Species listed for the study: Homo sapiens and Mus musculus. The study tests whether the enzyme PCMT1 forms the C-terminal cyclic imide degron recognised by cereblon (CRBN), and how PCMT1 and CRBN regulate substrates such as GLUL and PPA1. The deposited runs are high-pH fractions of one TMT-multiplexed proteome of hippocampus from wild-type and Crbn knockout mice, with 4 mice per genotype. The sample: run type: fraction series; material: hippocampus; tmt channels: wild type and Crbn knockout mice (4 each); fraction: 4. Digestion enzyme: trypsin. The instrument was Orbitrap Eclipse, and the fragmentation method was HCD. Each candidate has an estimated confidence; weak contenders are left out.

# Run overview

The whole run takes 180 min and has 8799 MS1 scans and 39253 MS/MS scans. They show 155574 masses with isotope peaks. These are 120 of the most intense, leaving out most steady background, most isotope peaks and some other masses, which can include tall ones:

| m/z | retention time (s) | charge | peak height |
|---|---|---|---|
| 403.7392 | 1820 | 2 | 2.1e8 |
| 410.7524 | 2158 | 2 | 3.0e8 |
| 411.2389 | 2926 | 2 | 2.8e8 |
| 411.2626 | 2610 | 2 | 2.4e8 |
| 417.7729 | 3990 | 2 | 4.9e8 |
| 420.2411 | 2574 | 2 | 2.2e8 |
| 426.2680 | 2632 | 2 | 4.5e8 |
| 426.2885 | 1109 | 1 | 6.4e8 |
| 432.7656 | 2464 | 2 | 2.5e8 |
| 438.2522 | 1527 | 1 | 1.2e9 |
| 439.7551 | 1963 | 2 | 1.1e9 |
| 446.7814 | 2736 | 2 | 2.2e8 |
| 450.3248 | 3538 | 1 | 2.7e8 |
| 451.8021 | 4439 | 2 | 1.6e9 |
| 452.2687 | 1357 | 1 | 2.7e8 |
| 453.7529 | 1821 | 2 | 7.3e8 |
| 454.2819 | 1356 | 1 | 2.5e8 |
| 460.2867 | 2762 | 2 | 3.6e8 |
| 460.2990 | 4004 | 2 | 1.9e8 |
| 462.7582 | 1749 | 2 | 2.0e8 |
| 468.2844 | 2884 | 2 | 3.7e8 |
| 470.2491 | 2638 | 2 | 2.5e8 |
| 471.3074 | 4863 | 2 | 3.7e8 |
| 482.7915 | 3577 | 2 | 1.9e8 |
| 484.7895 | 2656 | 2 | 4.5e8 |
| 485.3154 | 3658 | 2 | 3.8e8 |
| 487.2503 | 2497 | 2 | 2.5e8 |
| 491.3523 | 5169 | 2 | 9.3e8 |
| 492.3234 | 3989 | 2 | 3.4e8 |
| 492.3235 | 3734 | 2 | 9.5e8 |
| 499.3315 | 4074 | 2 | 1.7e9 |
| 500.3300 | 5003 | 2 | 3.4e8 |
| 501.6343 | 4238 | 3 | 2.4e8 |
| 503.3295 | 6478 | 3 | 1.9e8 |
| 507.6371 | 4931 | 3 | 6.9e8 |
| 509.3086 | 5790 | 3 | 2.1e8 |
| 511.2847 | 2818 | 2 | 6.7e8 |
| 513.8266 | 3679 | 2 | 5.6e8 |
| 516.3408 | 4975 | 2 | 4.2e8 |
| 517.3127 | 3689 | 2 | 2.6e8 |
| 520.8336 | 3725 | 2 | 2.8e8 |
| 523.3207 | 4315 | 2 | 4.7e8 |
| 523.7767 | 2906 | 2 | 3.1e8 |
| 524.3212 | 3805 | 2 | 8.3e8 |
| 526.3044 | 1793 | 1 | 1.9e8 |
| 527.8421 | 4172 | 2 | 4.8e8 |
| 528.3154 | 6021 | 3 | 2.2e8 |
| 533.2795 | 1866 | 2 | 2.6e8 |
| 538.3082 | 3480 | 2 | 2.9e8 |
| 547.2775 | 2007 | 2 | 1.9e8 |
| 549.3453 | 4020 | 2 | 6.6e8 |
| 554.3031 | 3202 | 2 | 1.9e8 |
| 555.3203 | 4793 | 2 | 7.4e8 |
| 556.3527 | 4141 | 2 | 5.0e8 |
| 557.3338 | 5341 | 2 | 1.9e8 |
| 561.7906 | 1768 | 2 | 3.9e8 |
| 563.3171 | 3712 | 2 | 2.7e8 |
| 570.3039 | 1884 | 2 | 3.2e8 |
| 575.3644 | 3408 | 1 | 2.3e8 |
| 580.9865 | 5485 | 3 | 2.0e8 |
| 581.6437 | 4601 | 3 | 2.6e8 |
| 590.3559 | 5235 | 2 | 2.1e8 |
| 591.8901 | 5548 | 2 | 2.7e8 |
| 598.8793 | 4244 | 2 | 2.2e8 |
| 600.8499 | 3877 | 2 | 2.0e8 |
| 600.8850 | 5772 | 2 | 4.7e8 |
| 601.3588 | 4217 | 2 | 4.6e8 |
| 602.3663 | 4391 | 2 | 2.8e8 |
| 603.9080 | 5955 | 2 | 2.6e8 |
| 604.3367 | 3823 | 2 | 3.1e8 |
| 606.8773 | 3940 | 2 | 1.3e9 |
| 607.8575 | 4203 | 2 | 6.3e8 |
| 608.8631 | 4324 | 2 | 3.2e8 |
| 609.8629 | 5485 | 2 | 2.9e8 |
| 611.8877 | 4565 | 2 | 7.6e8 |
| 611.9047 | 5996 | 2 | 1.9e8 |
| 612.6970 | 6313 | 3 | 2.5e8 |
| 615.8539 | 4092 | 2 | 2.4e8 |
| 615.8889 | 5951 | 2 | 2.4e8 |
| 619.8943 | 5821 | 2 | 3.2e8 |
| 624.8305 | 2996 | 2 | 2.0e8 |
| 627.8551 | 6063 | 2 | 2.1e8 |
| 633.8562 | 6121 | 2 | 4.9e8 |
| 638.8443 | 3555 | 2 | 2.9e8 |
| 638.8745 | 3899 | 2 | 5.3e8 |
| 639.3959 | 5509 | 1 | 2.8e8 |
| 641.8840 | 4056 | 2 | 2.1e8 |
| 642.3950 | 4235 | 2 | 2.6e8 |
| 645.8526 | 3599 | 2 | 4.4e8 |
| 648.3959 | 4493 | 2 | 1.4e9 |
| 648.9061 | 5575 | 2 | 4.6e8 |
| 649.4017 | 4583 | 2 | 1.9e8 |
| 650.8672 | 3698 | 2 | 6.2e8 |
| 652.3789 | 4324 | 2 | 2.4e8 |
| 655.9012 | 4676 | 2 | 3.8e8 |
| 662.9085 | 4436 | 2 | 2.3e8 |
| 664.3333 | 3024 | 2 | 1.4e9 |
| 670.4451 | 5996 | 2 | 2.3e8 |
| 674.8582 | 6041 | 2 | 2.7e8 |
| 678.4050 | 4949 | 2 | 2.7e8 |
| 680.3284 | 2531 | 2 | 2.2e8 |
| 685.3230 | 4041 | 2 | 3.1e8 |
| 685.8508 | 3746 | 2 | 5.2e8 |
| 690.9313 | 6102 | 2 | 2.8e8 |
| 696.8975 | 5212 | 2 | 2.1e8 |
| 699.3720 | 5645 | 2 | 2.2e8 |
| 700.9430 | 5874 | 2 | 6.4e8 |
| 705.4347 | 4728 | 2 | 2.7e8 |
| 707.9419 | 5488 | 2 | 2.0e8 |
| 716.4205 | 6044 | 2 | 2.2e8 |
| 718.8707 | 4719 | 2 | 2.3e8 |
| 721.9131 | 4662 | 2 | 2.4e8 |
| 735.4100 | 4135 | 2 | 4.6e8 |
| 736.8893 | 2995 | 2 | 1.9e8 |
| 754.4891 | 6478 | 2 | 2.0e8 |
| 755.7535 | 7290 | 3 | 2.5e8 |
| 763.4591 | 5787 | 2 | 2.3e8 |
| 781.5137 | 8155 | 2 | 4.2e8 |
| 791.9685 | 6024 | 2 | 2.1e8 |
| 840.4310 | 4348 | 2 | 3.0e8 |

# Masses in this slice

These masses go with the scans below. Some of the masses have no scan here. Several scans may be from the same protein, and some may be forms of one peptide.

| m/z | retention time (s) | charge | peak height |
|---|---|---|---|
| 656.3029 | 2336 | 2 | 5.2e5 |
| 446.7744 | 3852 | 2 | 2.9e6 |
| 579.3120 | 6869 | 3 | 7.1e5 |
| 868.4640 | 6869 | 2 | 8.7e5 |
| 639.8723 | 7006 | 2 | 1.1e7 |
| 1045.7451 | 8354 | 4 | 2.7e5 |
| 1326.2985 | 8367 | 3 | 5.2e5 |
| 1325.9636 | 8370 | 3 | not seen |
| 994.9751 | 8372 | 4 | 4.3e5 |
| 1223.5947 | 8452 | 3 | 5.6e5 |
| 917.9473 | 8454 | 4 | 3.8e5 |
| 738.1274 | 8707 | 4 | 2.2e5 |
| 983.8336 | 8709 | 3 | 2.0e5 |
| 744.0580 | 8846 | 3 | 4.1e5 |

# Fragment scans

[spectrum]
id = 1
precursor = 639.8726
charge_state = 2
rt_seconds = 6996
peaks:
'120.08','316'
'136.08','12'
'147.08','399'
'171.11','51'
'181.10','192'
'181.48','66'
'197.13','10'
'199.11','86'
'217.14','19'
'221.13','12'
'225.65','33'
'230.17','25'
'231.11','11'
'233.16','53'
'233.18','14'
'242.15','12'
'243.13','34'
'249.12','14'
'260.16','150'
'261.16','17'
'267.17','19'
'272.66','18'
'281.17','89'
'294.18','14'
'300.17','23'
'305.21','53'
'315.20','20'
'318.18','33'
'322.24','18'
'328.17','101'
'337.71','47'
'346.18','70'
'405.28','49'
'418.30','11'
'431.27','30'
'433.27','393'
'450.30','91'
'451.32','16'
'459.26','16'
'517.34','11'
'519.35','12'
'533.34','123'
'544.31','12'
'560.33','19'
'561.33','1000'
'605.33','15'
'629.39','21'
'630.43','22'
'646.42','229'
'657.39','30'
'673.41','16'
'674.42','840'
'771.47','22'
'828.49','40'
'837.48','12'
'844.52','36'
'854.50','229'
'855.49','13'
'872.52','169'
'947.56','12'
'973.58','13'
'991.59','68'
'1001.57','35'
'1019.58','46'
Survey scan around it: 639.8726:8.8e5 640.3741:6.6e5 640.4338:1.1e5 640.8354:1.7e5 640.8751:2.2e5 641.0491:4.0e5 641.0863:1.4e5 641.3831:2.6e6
Likeliest peptide: [+304.2071]-QQLPTFLQ - near certain, 99%
Identified fragments:
- 120.08: imm F
- 147.08: y1
- 171.11: internal PT-28
- 181.10: internal PT-18
- 199.11: internal PT
- 221.13: internal TF-28
- 231.11: internal TF-18
- 233.16: internal FL-28
- 242.15: y2-18
- 243.13: y2-17
- 249.12: internal TF
- 260.16: y2
- 261.16: internal FL
- 305.21: intact tag
- 328.17: internal PTF-18
- 346.18: internal PTF
- 405.28: a1
- 433.27: b1
- 459.26: internal LPTF
- 533.34: a2
- 544.31: b2-17
- 561.33: b2
- 605.33: y5
- 646.42: a3
- 657.39: b3-17
- 674.42: b3
- 771.47: b4
- 844.52: a5
- 854.50: b5-18
- 855.49: b5-17
- 872.52: b5
- 991.59: a6
- 1001.57: b6-18
- 1019.58: b6

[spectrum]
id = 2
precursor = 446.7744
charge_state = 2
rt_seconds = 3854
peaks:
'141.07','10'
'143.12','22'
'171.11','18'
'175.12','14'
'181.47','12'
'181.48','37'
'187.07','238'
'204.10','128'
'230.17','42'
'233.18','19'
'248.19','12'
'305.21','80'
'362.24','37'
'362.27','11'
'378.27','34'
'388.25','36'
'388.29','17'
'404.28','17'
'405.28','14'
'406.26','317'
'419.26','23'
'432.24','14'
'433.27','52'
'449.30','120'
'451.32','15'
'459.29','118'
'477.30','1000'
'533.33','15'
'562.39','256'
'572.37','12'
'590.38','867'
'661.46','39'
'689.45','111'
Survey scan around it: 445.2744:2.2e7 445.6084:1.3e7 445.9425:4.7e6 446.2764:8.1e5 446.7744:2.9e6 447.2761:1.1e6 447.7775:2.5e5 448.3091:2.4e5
Likeliest peptide: [+304.2071]-TALLGGG - long shot, 15% / [+304.2071]-TALIGGG - long shot, 15% / other - likely, 70%
Identified fragments (top candidate):
- 143.12: internal LG-28
- 171.11: internal LG
- 305.21: intact tag
- 378.27: a1
- 406.26: b1
- 449.30: a2
- 459.29: b2-18
- 477.30: b2
- 562.39: a3
- 572.37: b3-18
- 590.38: b3

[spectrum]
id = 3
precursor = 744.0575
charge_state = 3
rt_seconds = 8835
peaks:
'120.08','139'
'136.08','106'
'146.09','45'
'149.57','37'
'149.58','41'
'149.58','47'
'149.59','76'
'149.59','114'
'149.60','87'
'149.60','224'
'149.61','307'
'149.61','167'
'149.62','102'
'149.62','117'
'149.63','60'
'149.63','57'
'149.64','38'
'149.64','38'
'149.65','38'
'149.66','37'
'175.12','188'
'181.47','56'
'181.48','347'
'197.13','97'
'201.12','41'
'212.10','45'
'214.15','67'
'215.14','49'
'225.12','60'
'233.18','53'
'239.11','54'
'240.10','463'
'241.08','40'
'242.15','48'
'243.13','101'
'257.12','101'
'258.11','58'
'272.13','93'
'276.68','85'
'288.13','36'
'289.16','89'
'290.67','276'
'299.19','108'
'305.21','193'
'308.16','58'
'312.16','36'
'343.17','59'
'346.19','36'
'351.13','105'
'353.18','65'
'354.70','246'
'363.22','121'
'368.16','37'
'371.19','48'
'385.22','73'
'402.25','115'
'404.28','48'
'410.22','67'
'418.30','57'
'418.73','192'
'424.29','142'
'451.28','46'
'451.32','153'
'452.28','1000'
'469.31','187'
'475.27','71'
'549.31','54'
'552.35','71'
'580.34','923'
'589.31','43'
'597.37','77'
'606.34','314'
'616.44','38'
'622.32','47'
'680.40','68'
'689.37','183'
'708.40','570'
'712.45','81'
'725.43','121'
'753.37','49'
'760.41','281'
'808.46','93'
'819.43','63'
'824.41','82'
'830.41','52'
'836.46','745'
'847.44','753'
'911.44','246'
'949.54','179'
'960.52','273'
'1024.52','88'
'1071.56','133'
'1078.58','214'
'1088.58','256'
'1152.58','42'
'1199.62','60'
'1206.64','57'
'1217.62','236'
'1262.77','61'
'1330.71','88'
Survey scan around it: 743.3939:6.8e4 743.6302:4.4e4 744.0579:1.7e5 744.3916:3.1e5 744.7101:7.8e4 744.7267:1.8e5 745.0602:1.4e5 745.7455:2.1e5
Likeliest peptide: [+304.2071]-FQQQLEQLSAM[+15.9949]GFLNR - near certain, 99%
Identified fragments:
- 120.08: imm F
- 175.12: y1
- 272.13: y2-17
- 289.16: y2
- 305.21: intact tag
- 353.18: internal QLE-18
- 371.19: internal QLE
- 385.22: y3-17
- 402.25: y3
- 424.29: a1
- 452.28: b1
- 549.31: y4
- 552.35: a2
- 580.34: b2
- 589.31: y5-17
- 606.34: y5
- 680.40: a3
- 689.37: y6-64
- 708.40: b3
- 753.37: y6
- 760.41: y7-64
- 808.46: a4
- 819.43: b4-17
- 824.41: y7
- 836.46: b4
- 847.44: y8-64
- 911.44: y8
- 949.54: b5
- 960.52: y9-64
- 1024.52: y9
- 1078.58: b6
- 1088.58: y10-64
- 1152.58: y10
- 1206.64: b7
- 1217.62: y11-64
- 1330.71: y12-64

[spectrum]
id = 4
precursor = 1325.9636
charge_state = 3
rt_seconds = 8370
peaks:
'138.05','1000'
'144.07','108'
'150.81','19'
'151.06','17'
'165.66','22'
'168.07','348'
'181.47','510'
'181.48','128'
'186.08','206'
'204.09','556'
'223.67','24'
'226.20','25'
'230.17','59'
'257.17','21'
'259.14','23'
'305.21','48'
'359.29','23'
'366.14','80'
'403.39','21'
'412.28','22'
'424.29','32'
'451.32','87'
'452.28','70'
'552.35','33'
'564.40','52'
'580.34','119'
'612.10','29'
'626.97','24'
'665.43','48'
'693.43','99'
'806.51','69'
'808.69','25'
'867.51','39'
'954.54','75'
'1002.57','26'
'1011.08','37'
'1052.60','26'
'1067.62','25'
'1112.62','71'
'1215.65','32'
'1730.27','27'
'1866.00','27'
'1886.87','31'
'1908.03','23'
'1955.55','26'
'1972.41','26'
Likeliest peptide: [+304.2071]-FQLLNFSSSELK[+304.2071] plus an N-glycan near 1955 Da; its composition is open - very likely, 90%
Identified fragments:
- 138.05: HexNAc fragment
- 144.07: HexNAc fragment
- 168.07: HexNAc-2H2O
- 186.08: HexNAc-H2O
- 204.09: HexNAc
- 305.21: intact tag
- 366.14: HexHexNAc
- 424.29: a1
- 451.32: y1
- 452.28: b1
- 552.35: a2
- 564.40: y2
- 580.34: b2
- 665.43: a3
- 693.43: b3
- 806.51: b4
- 867.51: y5
- 954.54: y6
- 1011.08: Y0(2+)
- 1067.62: b6
- 1112.62: Y1(2+)
- 1215.65: y8

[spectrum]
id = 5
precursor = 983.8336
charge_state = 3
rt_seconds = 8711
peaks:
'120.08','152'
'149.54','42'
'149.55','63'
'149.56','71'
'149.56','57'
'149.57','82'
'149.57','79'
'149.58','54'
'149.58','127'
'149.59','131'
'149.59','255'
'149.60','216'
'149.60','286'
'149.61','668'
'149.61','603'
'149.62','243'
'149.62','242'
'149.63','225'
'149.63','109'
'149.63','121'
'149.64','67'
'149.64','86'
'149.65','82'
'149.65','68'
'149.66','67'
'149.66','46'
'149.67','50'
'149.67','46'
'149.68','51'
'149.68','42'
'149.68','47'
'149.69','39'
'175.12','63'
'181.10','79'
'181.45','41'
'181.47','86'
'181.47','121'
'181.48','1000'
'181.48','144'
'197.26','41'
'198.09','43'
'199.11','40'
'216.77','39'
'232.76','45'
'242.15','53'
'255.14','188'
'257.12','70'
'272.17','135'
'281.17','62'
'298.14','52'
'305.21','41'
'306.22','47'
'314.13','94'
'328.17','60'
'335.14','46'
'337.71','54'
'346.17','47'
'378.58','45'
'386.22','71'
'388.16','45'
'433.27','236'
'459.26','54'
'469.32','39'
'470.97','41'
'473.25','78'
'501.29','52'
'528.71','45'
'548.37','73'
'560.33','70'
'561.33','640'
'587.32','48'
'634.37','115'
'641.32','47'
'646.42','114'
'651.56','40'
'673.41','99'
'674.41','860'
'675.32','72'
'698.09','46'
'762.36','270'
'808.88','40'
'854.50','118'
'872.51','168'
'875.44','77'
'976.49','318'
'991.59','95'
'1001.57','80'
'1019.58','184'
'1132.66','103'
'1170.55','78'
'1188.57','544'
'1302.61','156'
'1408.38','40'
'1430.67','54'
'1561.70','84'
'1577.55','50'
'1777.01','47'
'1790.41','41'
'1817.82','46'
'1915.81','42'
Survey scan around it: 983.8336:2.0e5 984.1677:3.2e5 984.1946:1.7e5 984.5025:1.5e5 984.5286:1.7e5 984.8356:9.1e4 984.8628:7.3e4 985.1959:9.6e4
Compared with scan 1, this peptide measures about 1670.75 Da heavier. Shared peaks include scan 1's b1, b2, b3, b5 and b6. Shifted by that mass: that scan's y1 to 1817.82 (y16 here).
Likeliest peptide: [+304.2071]-QQLPTFLQQMQNPDTLSAMSNPR - near certain, 99%
Identified fragments:
- 120.08: imm F
- 175.12: y1
- 255.14: y2-17
- 272.17: y2
- 305.21: intact tag
- 314.13: internal PDT
- 328.17: internal PTF-18
- 346.17: internal PTF
- 386.22: y3
- 388.16: internal QQM
- 433.27: b1
- 459.26: internal LPTF
- 473.25: y4
- 561.33: b2
- 587.32: internal PTFLQ
- 646.42: a3
- 674.41: b3
- 675.32: y6
- 762.36: y7
- 854.50: b5-18
- 872.51: b5
- 875.44: y8
- 976.49: y9
- 991.59: a6
- 1001.57: b6-18
- 1019.58: b6
- 1132.66: b7
- 1170.55: y11-18
- 1188.57: y11
- 1302.61: y12
- 1430.67: y13
- 1561.70: y14
- 1817.82: y16

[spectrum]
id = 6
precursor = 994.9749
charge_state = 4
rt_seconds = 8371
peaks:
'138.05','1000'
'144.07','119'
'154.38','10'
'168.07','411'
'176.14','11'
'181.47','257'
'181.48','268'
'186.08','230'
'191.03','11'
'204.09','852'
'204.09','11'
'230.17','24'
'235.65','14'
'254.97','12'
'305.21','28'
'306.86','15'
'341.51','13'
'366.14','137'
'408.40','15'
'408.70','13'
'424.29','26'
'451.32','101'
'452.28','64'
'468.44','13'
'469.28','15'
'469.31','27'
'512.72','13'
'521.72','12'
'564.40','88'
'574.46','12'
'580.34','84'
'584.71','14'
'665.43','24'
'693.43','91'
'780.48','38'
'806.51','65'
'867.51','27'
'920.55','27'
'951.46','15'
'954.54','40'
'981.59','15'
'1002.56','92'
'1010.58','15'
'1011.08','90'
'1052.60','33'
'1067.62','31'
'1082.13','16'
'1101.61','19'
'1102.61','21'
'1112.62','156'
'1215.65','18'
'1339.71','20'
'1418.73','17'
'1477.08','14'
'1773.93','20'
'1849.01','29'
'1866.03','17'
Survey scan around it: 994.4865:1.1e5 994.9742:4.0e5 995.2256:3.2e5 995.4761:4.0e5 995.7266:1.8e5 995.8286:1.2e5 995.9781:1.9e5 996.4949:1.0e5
Likeliest peptide: [+304.2071]-FQLLNFSSSELK[+304.2071], glycosylated (about 1956 Da of glycan, composition uncertain) - very likely, 90%
Identified fragments:
- 138.05: HexNAc fragment
- 144.07: HexNAc fragment
- 168.07: HexNAc-2H2O
- 186.08: HexNAc-H2O
- 204.09: HexNAc
- 305.21: intact tag
- 366.14: HexHexNAc
- 424.29: a1
- 451.32: y1
- 452.28: b1
- 564.40: y2
- 580.34: b2
- 665.43: a3
- 693.43: b3
- 780.48: y4
- 806.51: b4
- 867.51: y5
- 920.55: b5
- 954.54: y6
- 1011.08: Y0(2+)
- 1067.62: b6
- 1101.61: y7
- 1102.61: y7 M+1
- 1112.62: Y1(2+)
- 1215.65: y8

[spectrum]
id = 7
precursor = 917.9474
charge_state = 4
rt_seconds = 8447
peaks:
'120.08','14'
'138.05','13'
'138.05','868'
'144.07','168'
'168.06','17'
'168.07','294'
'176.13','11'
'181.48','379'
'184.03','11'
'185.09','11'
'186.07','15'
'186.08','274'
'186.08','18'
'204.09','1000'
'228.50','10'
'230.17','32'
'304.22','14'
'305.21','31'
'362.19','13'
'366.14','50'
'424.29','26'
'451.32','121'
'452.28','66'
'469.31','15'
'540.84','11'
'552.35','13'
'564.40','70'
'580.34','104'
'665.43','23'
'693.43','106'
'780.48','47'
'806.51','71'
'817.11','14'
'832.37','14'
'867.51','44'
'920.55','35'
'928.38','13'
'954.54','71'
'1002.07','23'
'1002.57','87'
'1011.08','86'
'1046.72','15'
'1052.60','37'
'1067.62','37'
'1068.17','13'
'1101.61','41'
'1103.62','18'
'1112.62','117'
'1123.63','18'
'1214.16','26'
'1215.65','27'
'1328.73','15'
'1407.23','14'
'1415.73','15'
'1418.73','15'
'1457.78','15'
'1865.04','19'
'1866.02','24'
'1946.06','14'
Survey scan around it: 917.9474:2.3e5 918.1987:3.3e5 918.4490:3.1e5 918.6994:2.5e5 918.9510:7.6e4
Likeliest peptide: [+304.2071]-FQLLNFSSSELK[+304.2071], glycosylated (about 1648 Da of glycan, composition uncertain) - very likely, 90%
Identified fragments:
- 120.08: imm F
- 138.05: HexNAc fragment
- 144.07: HexNAc fragment
- 168.07: HexNAc-2H2O
- 186.08: HexNAc-H2O
- 204.09: HexNAc
- 305.21: intact tag
- 366.14: HexHexNAc
- 424.29: a1
- 451.32: y1
- 452.28: b1
- 552.35: a2
- 564.40: y2
- 580.34: b2
- 665.43: a3
- 693.43: b3
- 780.48: y4
- 806.51: b4
- 867.51: y5
- 920.55: b5
- 954.54: y6
- 1011.08: Y0(2+)
- 1067.62: b6
- 1101.61: y7
- 1112.62: Y1(2+)
- 1214.16: Y2(2+)
- 1215.65: y8
- 1328.73: b9

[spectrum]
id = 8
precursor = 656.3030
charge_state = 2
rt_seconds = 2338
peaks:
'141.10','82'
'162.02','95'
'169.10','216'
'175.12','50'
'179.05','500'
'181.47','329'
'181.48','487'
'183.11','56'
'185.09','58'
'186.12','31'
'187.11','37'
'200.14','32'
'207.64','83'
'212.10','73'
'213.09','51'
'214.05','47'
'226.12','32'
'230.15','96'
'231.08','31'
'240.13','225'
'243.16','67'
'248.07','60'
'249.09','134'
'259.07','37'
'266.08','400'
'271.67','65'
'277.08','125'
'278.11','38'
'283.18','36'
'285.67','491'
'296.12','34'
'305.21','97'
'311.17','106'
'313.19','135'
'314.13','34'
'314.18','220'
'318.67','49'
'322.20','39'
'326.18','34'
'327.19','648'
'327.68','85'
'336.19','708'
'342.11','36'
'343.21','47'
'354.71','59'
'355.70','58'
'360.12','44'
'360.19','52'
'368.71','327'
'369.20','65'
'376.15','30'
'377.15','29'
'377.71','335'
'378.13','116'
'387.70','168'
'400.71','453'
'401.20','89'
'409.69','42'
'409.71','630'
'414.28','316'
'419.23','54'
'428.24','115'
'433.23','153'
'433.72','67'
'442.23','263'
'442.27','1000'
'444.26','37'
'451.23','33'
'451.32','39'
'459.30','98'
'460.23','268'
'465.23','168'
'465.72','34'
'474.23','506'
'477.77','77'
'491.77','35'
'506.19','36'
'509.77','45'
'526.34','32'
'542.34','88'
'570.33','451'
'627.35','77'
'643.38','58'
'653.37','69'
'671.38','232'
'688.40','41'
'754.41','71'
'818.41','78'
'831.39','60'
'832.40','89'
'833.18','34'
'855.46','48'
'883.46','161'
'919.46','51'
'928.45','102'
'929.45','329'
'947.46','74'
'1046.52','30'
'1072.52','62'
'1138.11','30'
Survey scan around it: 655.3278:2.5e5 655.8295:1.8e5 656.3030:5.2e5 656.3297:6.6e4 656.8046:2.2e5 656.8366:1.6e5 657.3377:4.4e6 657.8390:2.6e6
Likeliest peptide: [+304.2071]-HQTM[+15.9949]EVSC[+57.0215] - near certain, 99%
Identified fragments:
- 179.05: y1
- 248.07: y2-18
- 266.08: y2
- 305.21: intact tag
- 360.12: internal TM[+15.9949]E-18
- 376.15: internal M[+15.9949]EV
- 377.15: internal QTM[+15.9949]
- 378.13: internal TM[+15.9949]E
- 400.71: b4-18(2+)
- 401.20: b4-17(2+)
- 409.71: b4(2+)
- 414.28: a1
- 442.27: b1
- 465.23: b5-18(2+)
- 465.72: b5-17(2+)
- 474.23: b5(2+)
- 506.19: internal QTM[+15.9949]E
- 542.34: a2
- 570.33: b2
- 643.38: a3
- 653.37: b3-18
- 671.38: b3
- 754.41: b4-64
- 818.41: b4
- 883.46: b5-64
- 919.46: a5
- 929.45: b5-18
- 947.46: b5
- 1046.52: b6

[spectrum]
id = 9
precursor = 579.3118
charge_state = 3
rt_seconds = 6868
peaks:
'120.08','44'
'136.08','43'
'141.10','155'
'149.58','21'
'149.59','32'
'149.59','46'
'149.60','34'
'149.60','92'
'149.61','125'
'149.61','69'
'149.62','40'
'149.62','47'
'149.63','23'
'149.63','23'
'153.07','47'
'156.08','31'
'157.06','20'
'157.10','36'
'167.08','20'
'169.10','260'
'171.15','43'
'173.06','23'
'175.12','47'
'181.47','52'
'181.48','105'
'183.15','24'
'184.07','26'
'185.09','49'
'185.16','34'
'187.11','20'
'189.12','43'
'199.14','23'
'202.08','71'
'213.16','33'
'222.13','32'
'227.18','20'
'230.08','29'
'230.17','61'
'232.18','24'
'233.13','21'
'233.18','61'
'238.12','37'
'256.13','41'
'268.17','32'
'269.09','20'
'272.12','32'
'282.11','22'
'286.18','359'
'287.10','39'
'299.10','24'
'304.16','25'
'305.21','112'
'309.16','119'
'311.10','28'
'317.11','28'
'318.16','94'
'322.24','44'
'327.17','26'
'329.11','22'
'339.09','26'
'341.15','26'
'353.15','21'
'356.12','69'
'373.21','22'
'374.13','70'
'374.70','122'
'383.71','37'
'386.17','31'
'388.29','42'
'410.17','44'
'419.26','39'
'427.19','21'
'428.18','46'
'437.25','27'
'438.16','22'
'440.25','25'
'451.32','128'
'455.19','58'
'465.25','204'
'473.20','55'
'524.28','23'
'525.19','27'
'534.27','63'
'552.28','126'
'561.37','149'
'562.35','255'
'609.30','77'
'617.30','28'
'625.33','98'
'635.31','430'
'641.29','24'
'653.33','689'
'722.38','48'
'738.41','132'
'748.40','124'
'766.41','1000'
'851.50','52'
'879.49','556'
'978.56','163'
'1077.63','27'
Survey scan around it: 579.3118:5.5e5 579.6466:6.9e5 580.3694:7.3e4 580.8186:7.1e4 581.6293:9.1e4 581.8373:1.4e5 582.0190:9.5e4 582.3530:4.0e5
Likeliest peptide: [+304.2071]-C[+57.0215]STLLVVGDNSPAV - near certain, 99%
Identified fragments:
- 141.10: internal PA-28
- 157.10: internal VG
- 167.08: internal SP-18
- 169.10: internal PA
- 171.15: internal VV-28
- 173.06: internal GD
- 184.07: internal NS-18
- 185.09: internal SP
- 185.16: internal LV-28
- 189.12: y2
- 199.14: internal VV
- 202.08: internal NS
- 213.16: internal LV
- 227.18: internal LL
- 230.08: internal DN
- 238.12: internal SPA-18
- 256.13: internal SPA
- 268.17: y3-18
- 272.12: internal VGD
- 286.18: y3
- 287.10: internal GDN
- 299.10: internal DNS-18
- 305.21: intact tag
- 317.11: internal DNS
- 373.21: y4
- 374.13: internal GDNS
- 386.17: internal VGDN
- 437.25: a1
- 465.25: b1
- 524.28: a2
- 534.27: b2-18
- 552.28: b2
- 625.33: a3
- 635.31: b3-18
- 641.29: y7-18
- 653.33: b3
- 738.41: a4
- 748.40: b4-18
- 766.41: b4
- 851.50: a5
- 879.49: b5
- 978.56: b6
- 1077.63: b7

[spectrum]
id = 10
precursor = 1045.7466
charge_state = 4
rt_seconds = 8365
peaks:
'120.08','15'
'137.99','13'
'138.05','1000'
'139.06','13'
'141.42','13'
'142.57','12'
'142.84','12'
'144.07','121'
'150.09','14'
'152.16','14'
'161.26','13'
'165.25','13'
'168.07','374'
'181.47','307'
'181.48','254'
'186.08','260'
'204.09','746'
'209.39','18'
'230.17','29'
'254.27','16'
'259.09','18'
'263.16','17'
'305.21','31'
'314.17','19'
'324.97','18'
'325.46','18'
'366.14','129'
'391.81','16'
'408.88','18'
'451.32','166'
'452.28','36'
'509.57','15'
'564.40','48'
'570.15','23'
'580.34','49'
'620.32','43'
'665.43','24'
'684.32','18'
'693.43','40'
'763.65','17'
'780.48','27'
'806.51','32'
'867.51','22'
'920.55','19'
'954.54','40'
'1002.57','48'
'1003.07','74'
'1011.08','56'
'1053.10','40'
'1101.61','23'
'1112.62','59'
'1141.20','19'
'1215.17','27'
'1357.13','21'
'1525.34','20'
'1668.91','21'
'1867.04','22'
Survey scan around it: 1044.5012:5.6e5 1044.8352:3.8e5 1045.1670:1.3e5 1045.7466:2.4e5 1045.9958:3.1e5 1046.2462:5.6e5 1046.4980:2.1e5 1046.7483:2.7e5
Likeliest peptide: [+304.2071]-FQLLNFSSSELK[+304.2071] carrying about 2159 Da of N-glycan of unsettled composition - very likely, 90%
Identified fragments:
- 120.08: imm F
- 138.05: HexNAc fragment
- 144.07: HexNAc fragment
- 168.07: HexNAc-2H2O
- 186.08: HexNAc-H2O
- 204.09: HexNAc
- 305.21: intact tag
- 366.14: HexHexNAc
- 451.32: y1
- 452.28: b1
- 564.40: y2
- 580.34: b2
- 665.43: a3
- 693.43: b3
- 780.48: y4
- 806.51: b4
- 867.51: y5
- 920.55: b5
- 954.54: y6
- 1011.08: Y0(2+)
- 1101.61: y7
- 1112.62: Y1(2+)

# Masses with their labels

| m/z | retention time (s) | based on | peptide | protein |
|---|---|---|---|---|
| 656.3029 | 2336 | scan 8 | [+304.2071]-HQTM[+15.9949]EVSC[+57.0215] | Ndrg3 |
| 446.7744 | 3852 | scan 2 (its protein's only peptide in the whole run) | [+304.2071]-TALLGGG (only a guess) | PCCB (or a close relative), if the peptide is right (rests on one peptide) |
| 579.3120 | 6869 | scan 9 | [+304.2071]-C[+57.0215]STLLVVGDNSPAV | Ndrg3 |
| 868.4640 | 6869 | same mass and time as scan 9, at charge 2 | [+304.2071]-C[+57.0215]STLLVVGDNSPAV | Ndrg3 |
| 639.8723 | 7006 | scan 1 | [+304.2071]-QQLPTFLQ | Ubqln1 (or a close relative) |
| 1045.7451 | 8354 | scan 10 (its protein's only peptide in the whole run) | [+304.2071]-FQLLNFSSSELK[+304.2071] with an N-glycan of about 2159 Da, composition not settled | Cadm1 (rests on one peptide) |
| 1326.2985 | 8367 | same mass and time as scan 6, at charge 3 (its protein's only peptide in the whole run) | [+304.2071]-FQLLNFSSSELK[+304.2071] with an N-glycan of about 1956 Da, composition not settled | Cadm1 (rests on one peptide) |
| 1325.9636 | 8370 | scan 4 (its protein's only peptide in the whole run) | [+304.2071]-FQLLNFSSSELK[+304.2071], glycosylated (about 1955 Da of glycan, composition uncertain) | Cadm1 (rests on one peptide) |
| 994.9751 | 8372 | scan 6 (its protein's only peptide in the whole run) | [+304.2071]-FQLLNFSSSELK[+304.2071], glycosylated (about 1956 Da of glycan, composition uncertain) | Cadm1 (rests on one peptide) |
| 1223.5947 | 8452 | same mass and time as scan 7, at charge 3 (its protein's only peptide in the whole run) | [+304.2071]-FQLLNFSSSELK[+304.2071], glycosylated (about 1648 Da of glycan, composition uncertain) | Cadm1 (rests on one peptide) |
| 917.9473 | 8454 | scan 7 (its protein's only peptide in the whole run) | [+304.2071]-FQLLNFSSSELK[+304.2071] with an N-glycan of about 1648 Da, composition not settled | Cadm1 (rests on one peptide) |
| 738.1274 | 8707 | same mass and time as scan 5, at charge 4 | [+304.2071]-QQLPTFLQQMQNPDTLSAMSNPR | Ubqln1 |
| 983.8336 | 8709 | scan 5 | [+304.2071]-QQLPTFLQQMQNPDTLSAMSNPR | Ubqln1 |
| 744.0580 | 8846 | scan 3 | [+304.2071]-FQQQLEQLSAM[+15.9949]GFLNR | Ubqln1 |

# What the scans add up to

- Scans 1, 3 and 5: 3 peptides of Ubiquilin-1 (Ubqln1, Q8R317). These scans cover residues 430-452 and 540-555 of its 582 residues. 1 of the peptides could also come from a close relative.
- Scans 8 and 9: 2 peptides of Protein NDRG3 (Ndrg3, Q9QYF9). These scans cover residues 254-267 and 368-375 of its 375 residues.